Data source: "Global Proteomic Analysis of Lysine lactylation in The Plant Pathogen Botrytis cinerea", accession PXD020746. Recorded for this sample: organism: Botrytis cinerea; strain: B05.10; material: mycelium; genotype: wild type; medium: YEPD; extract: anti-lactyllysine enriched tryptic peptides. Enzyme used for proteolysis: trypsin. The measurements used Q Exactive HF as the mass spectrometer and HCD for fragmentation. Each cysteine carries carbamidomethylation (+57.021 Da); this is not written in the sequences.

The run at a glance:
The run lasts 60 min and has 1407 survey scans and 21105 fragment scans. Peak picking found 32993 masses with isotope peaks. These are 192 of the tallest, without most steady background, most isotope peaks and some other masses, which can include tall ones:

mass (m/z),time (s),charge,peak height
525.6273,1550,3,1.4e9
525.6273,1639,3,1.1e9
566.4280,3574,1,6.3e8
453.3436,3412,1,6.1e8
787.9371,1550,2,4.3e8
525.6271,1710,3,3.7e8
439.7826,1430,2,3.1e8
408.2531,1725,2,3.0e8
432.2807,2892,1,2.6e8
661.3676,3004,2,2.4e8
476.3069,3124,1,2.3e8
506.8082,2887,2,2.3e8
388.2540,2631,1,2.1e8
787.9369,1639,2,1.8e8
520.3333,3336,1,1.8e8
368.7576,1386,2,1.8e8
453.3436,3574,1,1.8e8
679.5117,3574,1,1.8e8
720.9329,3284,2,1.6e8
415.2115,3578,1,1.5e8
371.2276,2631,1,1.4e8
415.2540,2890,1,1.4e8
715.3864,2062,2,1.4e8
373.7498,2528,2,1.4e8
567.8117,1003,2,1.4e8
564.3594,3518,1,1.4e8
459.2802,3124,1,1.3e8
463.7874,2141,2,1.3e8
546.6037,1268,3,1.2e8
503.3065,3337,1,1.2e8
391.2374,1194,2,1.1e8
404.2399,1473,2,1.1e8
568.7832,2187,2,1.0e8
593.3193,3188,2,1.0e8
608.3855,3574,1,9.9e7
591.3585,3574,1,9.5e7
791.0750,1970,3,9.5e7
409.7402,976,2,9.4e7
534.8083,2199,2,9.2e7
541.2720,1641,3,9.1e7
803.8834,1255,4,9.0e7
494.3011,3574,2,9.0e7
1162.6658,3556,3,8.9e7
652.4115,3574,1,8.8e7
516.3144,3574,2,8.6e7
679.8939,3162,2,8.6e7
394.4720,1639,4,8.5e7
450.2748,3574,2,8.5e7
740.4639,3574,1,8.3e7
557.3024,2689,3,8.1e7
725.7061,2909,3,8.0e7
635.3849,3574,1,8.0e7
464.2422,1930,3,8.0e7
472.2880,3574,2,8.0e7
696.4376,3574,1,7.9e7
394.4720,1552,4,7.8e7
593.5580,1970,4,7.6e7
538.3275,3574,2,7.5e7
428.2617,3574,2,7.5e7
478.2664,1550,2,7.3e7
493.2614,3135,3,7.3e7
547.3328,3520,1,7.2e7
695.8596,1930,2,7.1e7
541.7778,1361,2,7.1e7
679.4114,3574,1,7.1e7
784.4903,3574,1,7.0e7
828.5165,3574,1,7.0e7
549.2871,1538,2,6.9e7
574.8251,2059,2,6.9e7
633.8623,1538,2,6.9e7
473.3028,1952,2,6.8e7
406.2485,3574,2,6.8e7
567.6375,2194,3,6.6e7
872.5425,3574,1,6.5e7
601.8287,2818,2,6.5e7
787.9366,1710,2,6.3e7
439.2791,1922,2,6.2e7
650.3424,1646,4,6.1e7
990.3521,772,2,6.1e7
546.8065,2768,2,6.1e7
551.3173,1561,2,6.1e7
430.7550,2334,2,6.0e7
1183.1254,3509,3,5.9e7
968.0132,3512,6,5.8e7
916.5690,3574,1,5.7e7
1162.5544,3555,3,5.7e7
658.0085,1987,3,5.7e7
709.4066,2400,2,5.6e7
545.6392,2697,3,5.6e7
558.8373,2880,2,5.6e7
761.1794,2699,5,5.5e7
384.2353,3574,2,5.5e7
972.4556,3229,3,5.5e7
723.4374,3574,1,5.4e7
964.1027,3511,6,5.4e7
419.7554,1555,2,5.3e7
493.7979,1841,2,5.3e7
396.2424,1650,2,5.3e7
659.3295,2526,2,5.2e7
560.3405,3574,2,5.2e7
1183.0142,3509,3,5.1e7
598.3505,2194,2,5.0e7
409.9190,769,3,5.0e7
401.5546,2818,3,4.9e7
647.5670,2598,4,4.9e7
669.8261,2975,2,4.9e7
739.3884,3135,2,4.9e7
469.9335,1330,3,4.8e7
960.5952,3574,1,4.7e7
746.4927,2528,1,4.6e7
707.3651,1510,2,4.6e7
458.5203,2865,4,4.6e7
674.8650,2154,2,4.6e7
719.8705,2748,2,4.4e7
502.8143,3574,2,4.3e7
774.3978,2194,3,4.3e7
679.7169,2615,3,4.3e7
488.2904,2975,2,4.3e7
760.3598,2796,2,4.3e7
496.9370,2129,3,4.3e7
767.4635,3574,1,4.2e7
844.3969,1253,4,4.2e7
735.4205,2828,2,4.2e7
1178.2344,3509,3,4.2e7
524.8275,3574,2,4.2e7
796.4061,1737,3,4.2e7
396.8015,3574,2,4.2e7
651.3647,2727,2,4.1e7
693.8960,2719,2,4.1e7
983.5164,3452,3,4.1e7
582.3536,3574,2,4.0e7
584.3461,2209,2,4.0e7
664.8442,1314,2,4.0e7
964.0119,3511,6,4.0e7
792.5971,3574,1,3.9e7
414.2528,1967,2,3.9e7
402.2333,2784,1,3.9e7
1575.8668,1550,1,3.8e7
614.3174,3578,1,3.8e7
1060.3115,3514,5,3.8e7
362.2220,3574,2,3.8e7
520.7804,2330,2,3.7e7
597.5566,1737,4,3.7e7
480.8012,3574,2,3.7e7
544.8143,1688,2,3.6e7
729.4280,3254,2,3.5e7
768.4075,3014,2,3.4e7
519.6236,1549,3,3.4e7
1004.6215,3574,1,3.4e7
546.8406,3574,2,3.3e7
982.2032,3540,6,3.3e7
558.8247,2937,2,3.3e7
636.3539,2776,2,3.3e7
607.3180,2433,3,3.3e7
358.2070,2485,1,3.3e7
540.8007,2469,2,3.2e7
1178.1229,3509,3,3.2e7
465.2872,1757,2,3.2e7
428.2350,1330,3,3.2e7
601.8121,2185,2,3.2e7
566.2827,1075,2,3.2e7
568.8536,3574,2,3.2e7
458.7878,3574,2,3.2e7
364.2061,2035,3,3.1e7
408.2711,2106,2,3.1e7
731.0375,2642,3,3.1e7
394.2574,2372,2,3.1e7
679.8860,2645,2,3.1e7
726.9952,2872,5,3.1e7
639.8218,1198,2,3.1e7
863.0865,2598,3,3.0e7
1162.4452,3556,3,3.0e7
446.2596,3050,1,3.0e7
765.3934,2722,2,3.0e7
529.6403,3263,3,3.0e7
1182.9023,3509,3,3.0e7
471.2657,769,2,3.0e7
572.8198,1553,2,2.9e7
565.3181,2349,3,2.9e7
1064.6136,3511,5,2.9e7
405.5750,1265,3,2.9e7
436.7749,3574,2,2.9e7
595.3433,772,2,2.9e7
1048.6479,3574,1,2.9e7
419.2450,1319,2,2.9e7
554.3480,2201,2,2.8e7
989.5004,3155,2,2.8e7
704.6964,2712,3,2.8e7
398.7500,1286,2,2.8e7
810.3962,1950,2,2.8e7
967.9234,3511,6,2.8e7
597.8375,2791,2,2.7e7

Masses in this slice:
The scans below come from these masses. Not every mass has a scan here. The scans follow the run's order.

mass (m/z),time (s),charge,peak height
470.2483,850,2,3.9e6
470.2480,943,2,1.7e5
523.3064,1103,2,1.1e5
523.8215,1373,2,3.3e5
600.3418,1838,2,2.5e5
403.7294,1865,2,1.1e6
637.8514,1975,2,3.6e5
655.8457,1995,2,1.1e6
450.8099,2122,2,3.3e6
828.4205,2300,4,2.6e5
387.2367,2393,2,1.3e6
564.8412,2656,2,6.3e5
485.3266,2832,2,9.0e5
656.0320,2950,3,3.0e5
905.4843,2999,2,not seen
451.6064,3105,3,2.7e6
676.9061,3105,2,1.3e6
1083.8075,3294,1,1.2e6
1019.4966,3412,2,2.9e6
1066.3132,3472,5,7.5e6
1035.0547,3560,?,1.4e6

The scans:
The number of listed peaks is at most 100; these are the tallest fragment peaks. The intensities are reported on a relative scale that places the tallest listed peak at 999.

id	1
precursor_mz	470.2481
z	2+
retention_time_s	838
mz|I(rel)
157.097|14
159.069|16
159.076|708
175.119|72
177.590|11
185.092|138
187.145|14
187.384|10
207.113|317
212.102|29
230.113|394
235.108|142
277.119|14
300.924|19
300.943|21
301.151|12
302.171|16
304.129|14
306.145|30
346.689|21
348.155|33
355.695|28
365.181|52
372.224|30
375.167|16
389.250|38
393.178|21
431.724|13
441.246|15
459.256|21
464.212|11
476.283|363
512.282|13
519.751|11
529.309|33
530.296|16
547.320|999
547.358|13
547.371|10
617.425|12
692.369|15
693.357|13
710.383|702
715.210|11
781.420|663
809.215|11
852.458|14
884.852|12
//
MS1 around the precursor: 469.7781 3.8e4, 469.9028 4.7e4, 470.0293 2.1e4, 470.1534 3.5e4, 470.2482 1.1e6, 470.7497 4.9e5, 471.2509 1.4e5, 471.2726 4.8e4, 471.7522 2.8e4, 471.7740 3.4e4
Matches:
1) SAAYASK(hib)R - 90%
Fragment annotation: 159.076 is b2; 175.119 is y1; 207.113 is internal AY-CO; 212.102 is b3-H2O; 230.113 is b3; 235.108 is internal AY; 302.171 is internal SK(hib); 306.145 is internal AAY; 346.689 is y5-H2O++; 355.695 is y5++; 365.181 is a4; 372.224 is y2-NH3; 375.167 is b4-H2O; 389.250 is y2; 393.178 is b4; 459.256 is y3-NH3; 464.212 is b5; 476.283 is y3; 529.309 is y4-H2O; 530.296 is y4-NH3; 547.320 is y4; 692.369 is y5-H2O; 693.357 is y5-NH3; 710.383 is y5; 781.420 is y6; 852.458 is y7

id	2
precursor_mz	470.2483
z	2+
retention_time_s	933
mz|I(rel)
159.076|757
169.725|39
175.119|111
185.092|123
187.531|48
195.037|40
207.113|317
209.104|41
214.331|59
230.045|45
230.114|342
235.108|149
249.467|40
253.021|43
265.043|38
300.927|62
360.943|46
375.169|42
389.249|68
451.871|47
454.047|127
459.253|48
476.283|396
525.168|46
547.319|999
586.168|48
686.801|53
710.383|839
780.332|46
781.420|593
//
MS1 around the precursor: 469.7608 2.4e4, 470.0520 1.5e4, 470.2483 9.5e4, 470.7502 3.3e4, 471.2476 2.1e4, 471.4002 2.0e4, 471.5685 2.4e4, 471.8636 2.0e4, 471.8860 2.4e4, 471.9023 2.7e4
The same precursor as scan 1, but 2 min later. Shared peaks include scan 1's b2, b3, y1, y2, y3, y4, y5 and y6.
Matches:
1) SAAYASK(hib)R - 90%
Fragment annotation: 159.076 is b2; 175.119 is y1; 207.113 is internal AY-CO; 230.114 is b3; 235.108 is internal AY; 375.169 is b4-H2O; 389.249 is y2; 459.253 is y3-NH3; 476.283 is y3; 547.319 is y4; 710.383 is y5; 781.420 is y6

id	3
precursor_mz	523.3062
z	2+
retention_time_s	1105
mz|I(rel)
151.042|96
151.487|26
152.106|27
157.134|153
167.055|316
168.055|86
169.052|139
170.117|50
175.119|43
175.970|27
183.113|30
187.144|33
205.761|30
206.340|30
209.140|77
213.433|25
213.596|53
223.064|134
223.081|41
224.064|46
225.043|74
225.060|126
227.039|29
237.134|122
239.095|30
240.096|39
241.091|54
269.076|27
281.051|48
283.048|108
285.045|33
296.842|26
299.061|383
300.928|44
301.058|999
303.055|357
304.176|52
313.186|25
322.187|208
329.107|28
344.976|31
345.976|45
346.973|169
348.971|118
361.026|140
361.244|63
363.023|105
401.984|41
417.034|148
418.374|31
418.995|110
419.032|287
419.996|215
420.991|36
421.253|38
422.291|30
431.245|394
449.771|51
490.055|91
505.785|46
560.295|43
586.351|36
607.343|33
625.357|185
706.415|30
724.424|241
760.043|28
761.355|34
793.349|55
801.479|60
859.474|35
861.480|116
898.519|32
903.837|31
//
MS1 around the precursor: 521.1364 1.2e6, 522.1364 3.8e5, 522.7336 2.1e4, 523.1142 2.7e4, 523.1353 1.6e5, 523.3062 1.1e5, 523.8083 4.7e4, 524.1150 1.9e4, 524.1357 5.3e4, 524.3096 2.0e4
Matches:
1) AIHVYTK(hib)K - 85%
Fragment annotation: 157.134 is a2; 304.176 is b3-H2O; 313.186 is y4++; 322.187 is b3; 361.244 is y2; 421.253 is b4; 431.245 is y6++; 607.343 is y4-H2O; 625.357 is y4; 706.415 is y5-H2O; 724.424 is y5; 861.480 is y6

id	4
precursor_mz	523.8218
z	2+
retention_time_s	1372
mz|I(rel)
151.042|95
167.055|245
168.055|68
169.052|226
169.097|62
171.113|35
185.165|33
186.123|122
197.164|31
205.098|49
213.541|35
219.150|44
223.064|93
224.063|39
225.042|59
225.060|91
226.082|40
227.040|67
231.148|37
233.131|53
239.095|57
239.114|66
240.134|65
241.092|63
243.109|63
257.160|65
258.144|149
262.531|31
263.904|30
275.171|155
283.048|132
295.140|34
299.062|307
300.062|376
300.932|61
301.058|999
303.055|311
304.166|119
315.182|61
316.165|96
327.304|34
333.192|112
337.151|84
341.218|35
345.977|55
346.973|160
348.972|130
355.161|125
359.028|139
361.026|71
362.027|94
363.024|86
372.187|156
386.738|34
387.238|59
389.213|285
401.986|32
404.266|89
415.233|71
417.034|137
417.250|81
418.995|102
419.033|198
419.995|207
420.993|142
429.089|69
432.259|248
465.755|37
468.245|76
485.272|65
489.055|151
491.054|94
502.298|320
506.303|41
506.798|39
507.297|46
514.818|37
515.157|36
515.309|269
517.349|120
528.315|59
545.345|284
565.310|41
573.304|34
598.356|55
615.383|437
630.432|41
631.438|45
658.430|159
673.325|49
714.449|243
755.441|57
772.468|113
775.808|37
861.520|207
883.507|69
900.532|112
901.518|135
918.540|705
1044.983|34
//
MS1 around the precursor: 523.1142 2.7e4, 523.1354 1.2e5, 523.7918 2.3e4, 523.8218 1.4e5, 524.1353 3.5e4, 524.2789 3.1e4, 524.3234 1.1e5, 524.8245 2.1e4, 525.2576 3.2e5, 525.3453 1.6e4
Matches:
1) KGFVIINQK - 99%
Fragment annotation: 169.097 is b2-NH3; 186.123 is b2; 205.098 is internal GF; 243.109 is internal NQ; 257.160 is y2-H2O; 258.144 is y2-NH3; 275.171 is y2; 304.166 is internal GFV; 315.182 is b3-H2O; 316.165 is b3-NH3; 333.192 is b3; 341.218 is internal IIN; 372.187 is y3-NH3; 386.738 is b7++; 389.213 is y3; 404.266 is a4; 415.233 is b4-NH3; 417.250 is internal GFVI; 432.259 is b4; 485.272 is y4-NH3; 502.298 is y4; 514.818 is parent-H2O++; 515.309 is parent-NH3++; 517.349 is a5; 528.315 is b5-NH3; 545.345 is b5; 598.356 is y5-NH3; 615.383 is y5; 630.432 is a6; 658.430 is b6; 714.449 is y6; 755.441 is b7-NH3; 772.468 is b7; 861.520 is y7; 883.507 is b8-NH3; 900.532 is b8; 901.518 is y8-NH3; 918.540 is y8

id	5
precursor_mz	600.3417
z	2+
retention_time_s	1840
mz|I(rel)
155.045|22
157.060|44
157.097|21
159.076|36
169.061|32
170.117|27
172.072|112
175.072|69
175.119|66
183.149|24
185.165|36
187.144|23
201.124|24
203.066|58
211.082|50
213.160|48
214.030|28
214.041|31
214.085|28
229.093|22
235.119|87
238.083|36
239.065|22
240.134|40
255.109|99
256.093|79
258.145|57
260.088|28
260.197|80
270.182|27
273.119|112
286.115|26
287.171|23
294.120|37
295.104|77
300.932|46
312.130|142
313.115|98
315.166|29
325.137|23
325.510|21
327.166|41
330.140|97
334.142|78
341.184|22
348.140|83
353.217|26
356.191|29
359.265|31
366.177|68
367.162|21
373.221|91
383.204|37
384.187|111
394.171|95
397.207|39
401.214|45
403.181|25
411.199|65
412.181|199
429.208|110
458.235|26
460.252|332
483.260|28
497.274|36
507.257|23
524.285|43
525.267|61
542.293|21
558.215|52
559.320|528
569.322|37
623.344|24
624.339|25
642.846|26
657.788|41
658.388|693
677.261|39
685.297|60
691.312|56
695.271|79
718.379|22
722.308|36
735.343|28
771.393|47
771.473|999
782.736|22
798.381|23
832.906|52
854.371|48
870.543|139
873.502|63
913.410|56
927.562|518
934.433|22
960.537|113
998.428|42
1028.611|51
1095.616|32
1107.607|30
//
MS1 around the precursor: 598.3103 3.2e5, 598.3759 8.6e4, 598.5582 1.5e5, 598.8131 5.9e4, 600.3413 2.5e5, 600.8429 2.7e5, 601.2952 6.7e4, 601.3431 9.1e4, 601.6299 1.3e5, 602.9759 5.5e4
Matches:
1) NGTGVIVVSPTR - 99%
Fragment annotation: 155.045 is b2-NH3; 157.097 is internal GV; 159.076 is internal GT; 172.072 is b2; 175.119 is y1; 185.165 is internal VI-CO; 213.160 is internal VI; 240.134 is internal TGV-H2O; 255.109 is b3-H2O; 256.093 is b3-NH3; 258.145 is internal TGV; 270.182 is internal GVI; 273.119 is b3; 312.130 is b4-H2O; 313.115 is b4-NH3; 315.166 is internal GTGV; 330.140 is b4; 356.191 is y3-NH3; 373.221 is y3; 401.214 is a5; 411.199 is b5-H2O; 412.181 is b5-NH3; 429.208 is b5; 460.252 is y4; 524.285 is b6-H2O; 525.267 is b6-NH3; 542.293 is b6; 559.320 is y5; 624.339 is b7-NH3; 658.388 is y6; 771.473 is y7; 870.543 is y8; 927.562 is y9; 1028.611 is y10

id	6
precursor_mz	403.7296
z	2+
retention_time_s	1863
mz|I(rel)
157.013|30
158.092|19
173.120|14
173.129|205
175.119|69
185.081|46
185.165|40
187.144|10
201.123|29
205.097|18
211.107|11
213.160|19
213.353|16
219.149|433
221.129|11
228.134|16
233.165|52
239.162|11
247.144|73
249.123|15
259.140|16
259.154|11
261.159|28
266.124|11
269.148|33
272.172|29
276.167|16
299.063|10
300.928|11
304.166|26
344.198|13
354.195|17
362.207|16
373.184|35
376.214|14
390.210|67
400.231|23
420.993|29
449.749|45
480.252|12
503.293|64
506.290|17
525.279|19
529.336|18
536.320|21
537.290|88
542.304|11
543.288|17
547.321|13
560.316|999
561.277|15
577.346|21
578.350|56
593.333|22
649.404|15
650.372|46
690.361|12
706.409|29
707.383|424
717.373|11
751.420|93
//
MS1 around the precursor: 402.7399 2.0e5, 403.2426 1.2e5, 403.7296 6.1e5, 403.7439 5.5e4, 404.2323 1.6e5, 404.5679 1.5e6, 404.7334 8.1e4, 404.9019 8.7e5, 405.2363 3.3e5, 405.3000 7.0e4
Matches:
1) VFGLNTR - 95%
Fragment annotation: 158.092 is y1-NH3; 175.119 is y1; 205.097 is internal FG; 219.149 is a2; 228.134 is internal LN; 247.144 is b2; 259.140 is y2-NH3; 276.167 is y2; 304.166 is b3; 354.195 is y6++; 373.184 is y3-NH3; 390.210 is y3; 503.293 is y4; 542.304 is y5-H2O; 543.288 is y5-NH3; 560.316 is y5; 690.361 is y6-NH3; 707.383 is y6
Likely interfering peptide: TVIFTIHQPR (3+), giving 201.123 is b2; 272.172 is y2; 400.231 is y3; 537.290 is y4; 650.372 is y5; 751.420 is y6

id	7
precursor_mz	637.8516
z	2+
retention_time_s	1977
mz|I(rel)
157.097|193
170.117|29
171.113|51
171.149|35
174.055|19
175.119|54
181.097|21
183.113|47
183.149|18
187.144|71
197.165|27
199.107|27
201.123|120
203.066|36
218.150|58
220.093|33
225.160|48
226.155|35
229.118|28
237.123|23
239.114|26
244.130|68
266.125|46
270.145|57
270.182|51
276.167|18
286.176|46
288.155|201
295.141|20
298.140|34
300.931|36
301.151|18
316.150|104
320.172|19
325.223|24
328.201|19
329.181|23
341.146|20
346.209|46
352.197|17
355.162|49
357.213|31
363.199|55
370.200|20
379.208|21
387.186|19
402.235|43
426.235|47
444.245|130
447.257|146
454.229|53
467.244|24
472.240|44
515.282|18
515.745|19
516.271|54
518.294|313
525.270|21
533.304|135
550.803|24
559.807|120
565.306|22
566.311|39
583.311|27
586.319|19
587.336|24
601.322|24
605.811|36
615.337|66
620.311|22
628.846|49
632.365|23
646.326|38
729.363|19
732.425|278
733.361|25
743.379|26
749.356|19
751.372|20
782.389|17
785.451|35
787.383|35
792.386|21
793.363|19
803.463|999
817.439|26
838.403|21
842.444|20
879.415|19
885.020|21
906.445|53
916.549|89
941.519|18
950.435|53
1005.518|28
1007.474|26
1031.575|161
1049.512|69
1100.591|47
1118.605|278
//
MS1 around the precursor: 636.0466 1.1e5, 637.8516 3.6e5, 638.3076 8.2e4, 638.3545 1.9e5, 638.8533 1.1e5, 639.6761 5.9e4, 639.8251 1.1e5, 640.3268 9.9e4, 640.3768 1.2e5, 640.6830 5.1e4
Matches:
1) GVSDIAK(hib)ATQAK - 90%
Fragment annotation: 157.097 is b2; 201.123 is y2-NH3; 203.066 is internal SD; 218.150 is y2; 229.118 is internal DI; 244.130 is b3; 286.176 is internal AK(hib); 298.140 is internal SDI-H2O; 301.151 is internal ATQ; 316.150 is internal SDI; 328.201 is y3-H2O; 329.181 is y3-NH3; 341.146 is b4-H2O; 346.209 is y3; 357.213 is internal AK(hib)A; 370.200 is b7-H2O++; 379.208 is b7++; 387.186 is internal SDIA; 402.235 is y7++; 444.245 is a5; 447.257 is y4; 454.229 is b5-H2O; 472.240 is b5; 515.282 is internal K(hib)ATQ; 518.294 is y5; 525.270 is b6-H2O; 550.803 is y10-H2O++; 559.807 is y10++; 628.846 is parent-H2O++; 732.425 is y6; 785.451 is y7-H2O; 803.463 is y7; 916.549 is y8; 1031.575 is y9; 1100.591 is y10-H2O; 1118.605 is y10

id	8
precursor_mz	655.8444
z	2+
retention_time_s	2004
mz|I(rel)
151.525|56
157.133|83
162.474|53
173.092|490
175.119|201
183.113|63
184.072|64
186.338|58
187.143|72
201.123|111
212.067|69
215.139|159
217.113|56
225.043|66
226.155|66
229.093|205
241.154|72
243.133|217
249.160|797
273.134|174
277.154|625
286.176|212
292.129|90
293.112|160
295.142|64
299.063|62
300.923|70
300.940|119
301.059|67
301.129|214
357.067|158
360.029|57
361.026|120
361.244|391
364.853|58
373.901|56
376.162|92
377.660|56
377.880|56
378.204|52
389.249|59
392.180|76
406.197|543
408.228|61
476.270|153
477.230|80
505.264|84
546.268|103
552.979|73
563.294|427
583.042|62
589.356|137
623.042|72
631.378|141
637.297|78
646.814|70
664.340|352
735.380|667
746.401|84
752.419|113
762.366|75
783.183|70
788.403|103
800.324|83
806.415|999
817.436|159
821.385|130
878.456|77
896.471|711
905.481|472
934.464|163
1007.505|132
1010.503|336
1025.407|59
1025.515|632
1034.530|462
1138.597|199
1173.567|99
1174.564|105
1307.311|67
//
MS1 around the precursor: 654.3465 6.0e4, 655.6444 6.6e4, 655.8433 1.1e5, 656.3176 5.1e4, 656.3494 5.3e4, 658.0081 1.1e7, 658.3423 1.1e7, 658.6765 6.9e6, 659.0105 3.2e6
Matches:
1) LYEVAATPYQR - 90%
Fragment annotation: 173.092 is internal AT; 175.119 is y1; 249.160 is a2; 277.154 is b2; 292.129 is internal YQ; 293.112 is internal YE; 378.204 is a3; 392.180 is internal YEV; 406.197 is b3; 505.264 is b4; 546.268 is y4-NH3; 563.294 is y4; 664.340 is y5; 735.380 is y6; 788.403 is y7-H2O; 806.415 is y7; 905.481 is y8; 1034.530 is y9

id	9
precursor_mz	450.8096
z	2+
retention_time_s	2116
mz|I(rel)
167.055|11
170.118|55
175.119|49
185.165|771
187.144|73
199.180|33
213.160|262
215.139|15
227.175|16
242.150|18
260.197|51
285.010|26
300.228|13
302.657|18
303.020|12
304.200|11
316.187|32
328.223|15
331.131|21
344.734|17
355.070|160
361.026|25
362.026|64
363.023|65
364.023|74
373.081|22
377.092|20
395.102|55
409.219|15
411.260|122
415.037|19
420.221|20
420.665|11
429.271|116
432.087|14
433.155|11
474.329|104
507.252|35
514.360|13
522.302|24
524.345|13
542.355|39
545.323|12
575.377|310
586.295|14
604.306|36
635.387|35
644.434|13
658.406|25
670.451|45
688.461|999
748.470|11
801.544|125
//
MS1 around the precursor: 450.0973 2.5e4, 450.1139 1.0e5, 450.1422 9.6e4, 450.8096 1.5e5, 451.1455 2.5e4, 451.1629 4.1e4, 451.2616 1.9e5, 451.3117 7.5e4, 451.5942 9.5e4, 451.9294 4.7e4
Matches:
1) VIITK(hib)LK - 80%
Fragment annotation: 185.165 is a2; 187.144 is internal IT-CO; 199.180 is internal II-CO; 213.160 is b2; 215.139 is internal IT; 227.175 is internal II; 260.197 is y2; 300.228 is internal K(hib)L-CO; 316.187 is internal TK(hib); 328.223 is internal K(hib)L; 344.734 is y5++; 411.260 is internal ITK(hib)-H2O; 429.271 is internal ITK(hib); 474.329 is y3; 542.355 is internal IITK(hib); 575.377 is y4; 670.451 is y5-H2O; 688.461 is y5; 801.544 is y6

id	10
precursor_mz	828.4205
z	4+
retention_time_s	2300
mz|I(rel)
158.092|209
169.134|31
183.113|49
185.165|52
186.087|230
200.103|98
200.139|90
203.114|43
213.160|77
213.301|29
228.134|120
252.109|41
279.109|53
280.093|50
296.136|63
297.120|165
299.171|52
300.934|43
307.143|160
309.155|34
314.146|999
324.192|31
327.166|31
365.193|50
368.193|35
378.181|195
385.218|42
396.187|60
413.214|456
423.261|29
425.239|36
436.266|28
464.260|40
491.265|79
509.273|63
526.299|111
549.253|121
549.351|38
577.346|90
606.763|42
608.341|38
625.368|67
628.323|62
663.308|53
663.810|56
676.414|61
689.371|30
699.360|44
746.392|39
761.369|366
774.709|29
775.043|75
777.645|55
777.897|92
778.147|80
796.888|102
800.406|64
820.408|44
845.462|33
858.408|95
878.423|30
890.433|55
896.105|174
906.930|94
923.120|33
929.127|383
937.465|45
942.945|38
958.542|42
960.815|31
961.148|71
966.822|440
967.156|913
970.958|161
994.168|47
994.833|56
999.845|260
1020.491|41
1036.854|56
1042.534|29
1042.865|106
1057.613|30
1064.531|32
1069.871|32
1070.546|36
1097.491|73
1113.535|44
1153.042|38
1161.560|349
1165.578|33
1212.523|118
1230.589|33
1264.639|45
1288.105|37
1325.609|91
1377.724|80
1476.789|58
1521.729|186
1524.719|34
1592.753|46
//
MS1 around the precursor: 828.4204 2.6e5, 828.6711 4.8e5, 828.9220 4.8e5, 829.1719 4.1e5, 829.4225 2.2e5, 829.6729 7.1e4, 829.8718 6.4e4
Matches:
1) NAQVIVLNHPGQVGAGYAPVLDCHTAHIACK - 99%
Fragment annotation: 158.092 is a2; 185.165 is internal VI-CO; 186.087 is b2; 200.103 is internal AQ; 200.139 is internal QV-CO; 213.160 is internal VI; 228.134 is internal QV; 252.109 is internal NH; 296.136 is b3-H2O; 297.120 is b3-NH3; 299.171 is internal AQV; 307.143 is y2; 314.146 is b3; 365.193 is internal LNH; 378.181 is y3; 385.218 is a4; 396.187 is b4-NH3; 413.214 is b4; 425.239 is internal PVLD; 464.260 is internal VLNH; 491.265 is y4; 509.273 is b5-NH3; 526.299 is b5; 549.253 is y9++; 606.763 is y10++; 608.341 is b6-NH3; 625.368 is b6; 628.323 is y5; 663.308 is y11++; 663.810 is y11++ iso1; 699.360 is y6; 761.369 is y13++; 774.709 is y22+++; 775.043 is y22+++ iso1; 796.888 is y14++; 800.406 is y7; 858.408 is y24+++; 878.423 is y15++; 896.105 is y25+++; 906.930 is y16++; 929.127 is y26+++; 937.465 is y8; 966.822 is y27+++; 967.156 is y27+++ iso1; 970.958 is y18++; 999.845 is y28+++; 1020.491 is y19++; 1042.534 is y29+++; 1097.491 is y9; 1153.042 is y22-NH3++; 1161.560 is y22++; 1212.523 is y10; 1325.609 is y11; 1521.729 is y13; 1592.753 is y14

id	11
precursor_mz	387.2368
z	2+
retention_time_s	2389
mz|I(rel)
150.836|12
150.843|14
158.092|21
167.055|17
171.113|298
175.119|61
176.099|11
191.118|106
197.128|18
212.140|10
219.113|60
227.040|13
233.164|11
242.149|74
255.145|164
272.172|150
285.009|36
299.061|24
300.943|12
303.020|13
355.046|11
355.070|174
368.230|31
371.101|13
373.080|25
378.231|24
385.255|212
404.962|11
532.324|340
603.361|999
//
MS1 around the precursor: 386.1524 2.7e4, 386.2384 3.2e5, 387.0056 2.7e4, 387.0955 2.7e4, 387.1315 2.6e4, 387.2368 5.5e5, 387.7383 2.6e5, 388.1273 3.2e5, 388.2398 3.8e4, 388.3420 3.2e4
Matches:
1) GIAFLPR - 95%
Fragment annotation: 158.092 is y1-NH3; 171.113 is b2; 175.119 is y1; 191.118 is internal AF-CO; 219.113 is internal AF; 242.149 is b3; 255.145 is y2-NH3; 272.172 is y2; 368.230 is y3-NH3; 378.231 is parent-H2O++; 385.255 is y3; 532.324 is y4; 603.361 is y5

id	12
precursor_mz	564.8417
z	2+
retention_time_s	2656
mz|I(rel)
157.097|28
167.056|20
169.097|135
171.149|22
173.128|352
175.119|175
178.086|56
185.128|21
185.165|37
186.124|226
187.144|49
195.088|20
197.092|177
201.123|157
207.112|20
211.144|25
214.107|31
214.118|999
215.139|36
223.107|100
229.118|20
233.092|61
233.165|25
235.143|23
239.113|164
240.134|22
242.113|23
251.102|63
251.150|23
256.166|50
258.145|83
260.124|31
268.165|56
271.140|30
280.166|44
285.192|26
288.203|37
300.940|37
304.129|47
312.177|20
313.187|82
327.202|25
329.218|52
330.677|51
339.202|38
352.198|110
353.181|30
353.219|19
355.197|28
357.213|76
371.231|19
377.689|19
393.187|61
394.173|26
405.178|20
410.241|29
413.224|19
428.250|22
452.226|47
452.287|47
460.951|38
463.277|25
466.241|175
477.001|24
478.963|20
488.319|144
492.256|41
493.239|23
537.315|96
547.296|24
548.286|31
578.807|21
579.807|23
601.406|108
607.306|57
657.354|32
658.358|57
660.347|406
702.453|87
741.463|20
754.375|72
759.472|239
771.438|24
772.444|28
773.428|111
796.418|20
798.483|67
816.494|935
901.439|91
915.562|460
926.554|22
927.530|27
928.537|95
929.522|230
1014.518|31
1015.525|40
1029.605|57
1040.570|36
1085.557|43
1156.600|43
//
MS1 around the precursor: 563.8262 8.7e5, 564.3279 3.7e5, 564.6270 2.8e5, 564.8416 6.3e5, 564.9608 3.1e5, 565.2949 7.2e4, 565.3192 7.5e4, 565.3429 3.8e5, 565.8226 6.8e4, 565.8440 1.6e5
Matches:
1) VNVGGTISLLR - 99%
Fragment annotation: 157.097 is internal VG; 173.128 is internal IS-CO; 175.119 is y1; 186.124 is a2; 187.144 is internal TI-CO; 197.092 is b2-NH3; 201.123 is internal IS; 214.118 is b2; 215.139 is internal TI; 271.140 is internal NVG; 285.192 is a3; 288.203 is y2; 313.187 is b3; 352.198 is b4-H2O; 353.181 is b4-NH3; 371.231 is y7-H2O++; 488.319 is y4; 601.406 is y5; 702.453 is y6; 741.463 is y7-H2O; 759.472 is y7; 798.483 is y8-H2O; 816.494 is y8; 915.562 is y9; 1029.605 is y10
Likely interfering peptide: YSATIAALFFGHTHR (3+), giving 251.102 is b2; 312.177 is y2; 413.224 is y3; 607.306 is b6; 754.375 is y6; 901.439 is y7; 1085.557 is y9; 1156.600 is y10

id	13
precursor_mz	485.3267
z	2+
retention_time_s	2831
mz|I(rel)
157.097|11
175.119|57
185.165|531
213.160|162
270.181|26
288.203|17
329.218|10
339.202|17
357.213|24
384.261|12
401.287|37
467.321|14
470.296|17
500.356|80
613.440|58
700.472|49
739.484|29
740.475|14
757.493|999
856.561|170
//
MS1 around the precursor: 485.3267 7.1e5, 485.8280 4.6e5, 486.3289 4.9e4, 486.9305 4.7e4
Matches:
1) IVGSLVLLR - 99%
Fragment annotation: 157.097 is internal VG; 175.119 is y1; 185.165 is a2; 213.160 is b2; 270.181 is b3; 288.203 is y2; 329.218 is a4; 339.202 is b4-H2O; 357.213 is b4; 384.261 is y3-NH3; 401.287 is y3; 470.296 is b5; 500.356 is y4; 613.440 is y5; 700.472 is y6; 739.484 is y7-H2O; 757.493 is y7; 856.561 is y8

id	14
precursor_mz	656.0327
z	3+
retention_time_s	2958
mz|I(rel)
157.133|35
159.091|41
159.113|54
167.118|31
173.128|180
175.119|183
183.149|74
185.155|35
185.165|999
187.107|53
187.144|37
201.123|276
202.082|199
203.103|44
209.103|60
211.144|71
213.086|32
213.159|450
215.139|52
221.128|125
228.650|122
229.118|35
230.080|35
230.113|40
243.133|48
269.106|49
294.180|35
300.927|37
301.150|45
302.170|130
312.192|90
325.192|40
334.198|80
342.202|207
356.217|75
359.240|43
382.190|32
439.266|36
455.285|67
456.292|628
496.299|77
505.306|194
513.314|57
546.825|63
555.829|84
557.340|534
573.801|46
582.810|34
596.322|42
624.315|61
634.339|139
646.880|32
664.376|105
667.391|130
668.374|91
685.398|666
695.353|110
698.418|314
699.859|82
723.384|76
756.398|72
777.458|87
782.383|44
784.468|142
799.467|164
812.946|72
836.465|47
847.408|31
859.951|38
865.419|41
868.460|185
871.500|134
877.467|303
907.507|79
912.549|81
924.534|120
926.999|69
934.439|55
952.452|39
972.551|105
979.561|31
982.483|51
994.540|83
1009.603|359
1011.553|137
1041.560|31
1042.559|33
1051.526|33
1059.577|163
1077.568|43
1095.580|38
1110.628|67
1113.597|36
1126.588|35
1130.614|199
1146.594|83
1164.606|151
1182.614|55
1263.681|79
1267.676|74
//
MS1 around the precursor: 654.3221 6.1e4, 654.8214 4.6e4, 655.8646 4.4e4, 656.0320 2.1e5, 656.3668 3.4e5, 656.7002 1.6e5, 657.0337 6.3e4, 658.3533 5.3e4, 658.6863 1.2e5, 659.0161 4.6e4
Matches:
1) LVELLMHASTSVQTPALR - 99%
Fragment annotation: 159.113 is internal SV-CO; 175.119 is y1; 185.165 is a2; 187.107 is internal SV; 201.123 is internal VE-CO; 209.103 is internal HA; 213.159 is b2; 215.139 is internal EL-CO; 228.650 is y4++; 229.118 is internal VE; 230.113 is internal QT; 243.133 is internal EL; 269.106 is internal MH; 334.198 is y6-H2O++; 342.202 is b3; 356.217 is internal ELL; 359.240 is y3; 382.190 is internal LMH; 439.266 is y4-NH3; 455.285 is b4; 456.292 is y4; 557.340 is y5; 582.810 is b11-H2O++; 634.339 is y12++; 667.391 is y6-H2O; 668.374 is y6-NH3; 685.398 is y6; 699.859 is y13++; 756.398 is y14++; 784.468 is y7; 812.946 is y15++; 836.465 is b7; 868.460 is y16-H2O++; 871.500 is y8; 877.467 is y16++; 907.507 is b8; 926.999 is y17++; 972.551 is y9; 994.540 is b9; 1041.560 is y10-H2O; 1042.559 is y10-NH3; 1059.577 is y10; 1077.568 is b10-H2O; 1095.580 is b10; 1113.597 is y11-NH3; 1130.614 is y11; 1164.606 is b11-H2O; 1182.614 is b11; 1263.681 is b12-H2O; 1267.676 is y12

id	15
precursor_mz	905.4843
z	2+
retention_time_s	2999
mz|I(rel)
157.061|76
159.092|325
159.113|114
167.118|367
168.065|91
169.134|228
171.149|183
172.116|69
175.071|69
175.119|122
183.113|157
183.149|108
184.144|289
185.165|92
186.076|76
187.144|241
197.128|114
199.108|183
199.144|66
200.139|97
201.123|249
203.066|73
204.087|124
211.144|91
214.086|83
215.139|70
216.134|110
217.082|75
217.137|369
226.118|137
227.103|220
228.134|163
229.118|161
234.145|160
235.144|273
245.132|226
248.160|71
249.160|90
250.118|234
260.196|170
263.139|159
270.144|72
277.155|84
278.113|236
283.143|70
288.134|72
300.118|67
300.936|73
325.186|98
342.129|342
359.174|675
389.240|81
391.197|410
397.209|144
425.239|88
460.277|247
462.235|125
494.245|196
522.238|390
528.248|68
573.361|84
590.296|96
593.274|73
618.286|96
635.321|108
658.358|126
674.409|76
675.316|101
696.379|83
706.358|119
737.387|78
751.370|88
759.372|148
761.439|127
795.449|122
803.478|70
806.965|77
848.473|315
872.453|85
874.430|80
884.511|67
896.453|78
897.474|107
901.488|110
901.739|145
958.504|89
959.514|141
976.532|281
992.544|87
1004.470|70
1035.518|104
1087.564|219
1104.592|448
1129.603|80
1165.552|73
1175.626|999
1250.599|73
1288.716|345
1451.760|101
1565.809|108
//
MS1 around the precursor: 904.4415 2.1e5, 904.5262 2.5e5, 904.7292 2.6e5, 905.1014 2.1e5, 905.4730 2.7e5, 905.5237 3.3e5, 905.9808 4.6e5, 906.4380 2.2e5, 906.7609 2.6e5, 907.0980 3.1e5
Matches:
1) MINYLAQQSSTIAELK - 90%
Fragment annotation: 217.137 is a2; 245.132 is b2; 260.196 is y2; 359.174 is b3; 389.240 is y3; 391.197 is internal INY; 460.277 is y4; 462.235 is internal NYLA; 494.245 is a4; 522.238 is b4; 573.361 is y5; 635.321 is b5; 674.409 is y6; 706.358 is b6; 761.439 is y7; 848.473 is y8; 976.532 is y9; 1087.564 is y10-NH3; 1104.592 is y10; 1175.626 is y11; 1288.716 is y12; 1565.809 is y14

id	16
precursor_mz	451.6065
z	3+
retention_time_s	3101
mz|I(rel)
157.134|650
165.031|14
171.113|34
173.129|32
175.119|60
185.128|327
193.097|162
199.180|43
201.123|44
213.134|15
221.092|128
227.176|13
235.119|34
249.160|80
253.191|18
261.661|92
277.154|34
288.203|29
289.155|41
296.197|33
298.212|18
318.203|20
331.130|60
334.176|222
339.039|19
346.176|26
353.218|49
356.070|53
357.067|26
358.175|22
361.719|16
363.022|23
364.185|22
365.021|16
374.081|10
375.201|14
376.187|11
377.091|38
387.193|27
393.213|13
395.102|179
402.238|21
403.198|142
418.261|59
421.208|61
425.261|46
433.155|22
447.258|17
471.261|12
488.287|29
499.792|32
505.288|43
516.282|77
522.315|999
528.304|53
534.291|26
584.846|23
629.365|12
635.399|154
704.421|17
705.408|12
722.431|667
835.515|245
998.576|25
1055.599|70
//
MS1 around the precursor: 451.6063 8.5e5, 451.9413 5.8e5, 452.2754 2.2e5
Matches:
1) ALLGYLSIPHLR - 99%
Fragment annotation: 157.134 is a2; 171.113 is internal LG; 173.129 is internal LS-CO; 175.119 is y1; 185.128 is b2; 193.097 is internal GY-CO; 199.180 is internal LL-CO; 201.123 is internal LS; 213.134 is y3++; 221.092 is internal GY; 227.176 is internal LL; 235.119 is internal PH; 249.160 is internal YL-CO; 261.661 is y4++; 277.154 is internal YL; 288.203 is y2; 298.212 is b3; 318.203 is y5++; 334.176 is internal LGY; 346.176 is internal YLS-H2O; 361.719 is y6++; 364.185 is internal YLS; 418.261 is y7++; 421.208 is internal GYLS; 425.261 is y3; 447.258 is internal LLGY; 499.792 is y8++; 505.288 is y4-NH3; 522.315 is y4; 528.304 is y9++; 584.846 is y10++; 635.399 is y5; 704.421 is y6-H2O; 705.408 is y6-NH3; 722.431 is y6; 835.515 is y7; 998.576 is y8; 1055.599 is y9

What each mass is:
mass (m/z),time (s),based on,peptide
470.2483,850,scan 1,SAAYASK(hib)R
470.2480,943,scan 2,SAAYASK(hib)R
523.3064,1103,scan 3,AIHVYTK(hib)K
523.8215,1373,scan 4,KGFVIINQK
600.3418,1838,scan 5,NGTGVIVVSPTR
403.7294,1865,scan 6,VFGLNTR
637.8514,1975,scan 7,GVSDIAK(hib)ATQAK
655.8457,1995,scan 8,LYEVAATPYQR
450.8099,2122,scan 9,VIITK(hib)LK (uncertain)
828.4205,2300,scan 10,NAQVIVLNHPGQVGAGYAPVLDCHTAHIACK
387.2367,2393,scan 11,GIAFLPR
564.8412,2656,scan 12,VNVGGTISLLR
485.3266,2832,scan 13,IVGSLVLLR
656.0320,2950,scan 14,LVELLMHASTSVQTPALR
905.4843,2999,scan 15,MINYLAQQSSTIAELK
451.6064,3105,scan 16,ALLGYLSIPHLR
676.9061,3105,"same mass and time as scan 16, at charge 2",ALLGYLSIPHLR
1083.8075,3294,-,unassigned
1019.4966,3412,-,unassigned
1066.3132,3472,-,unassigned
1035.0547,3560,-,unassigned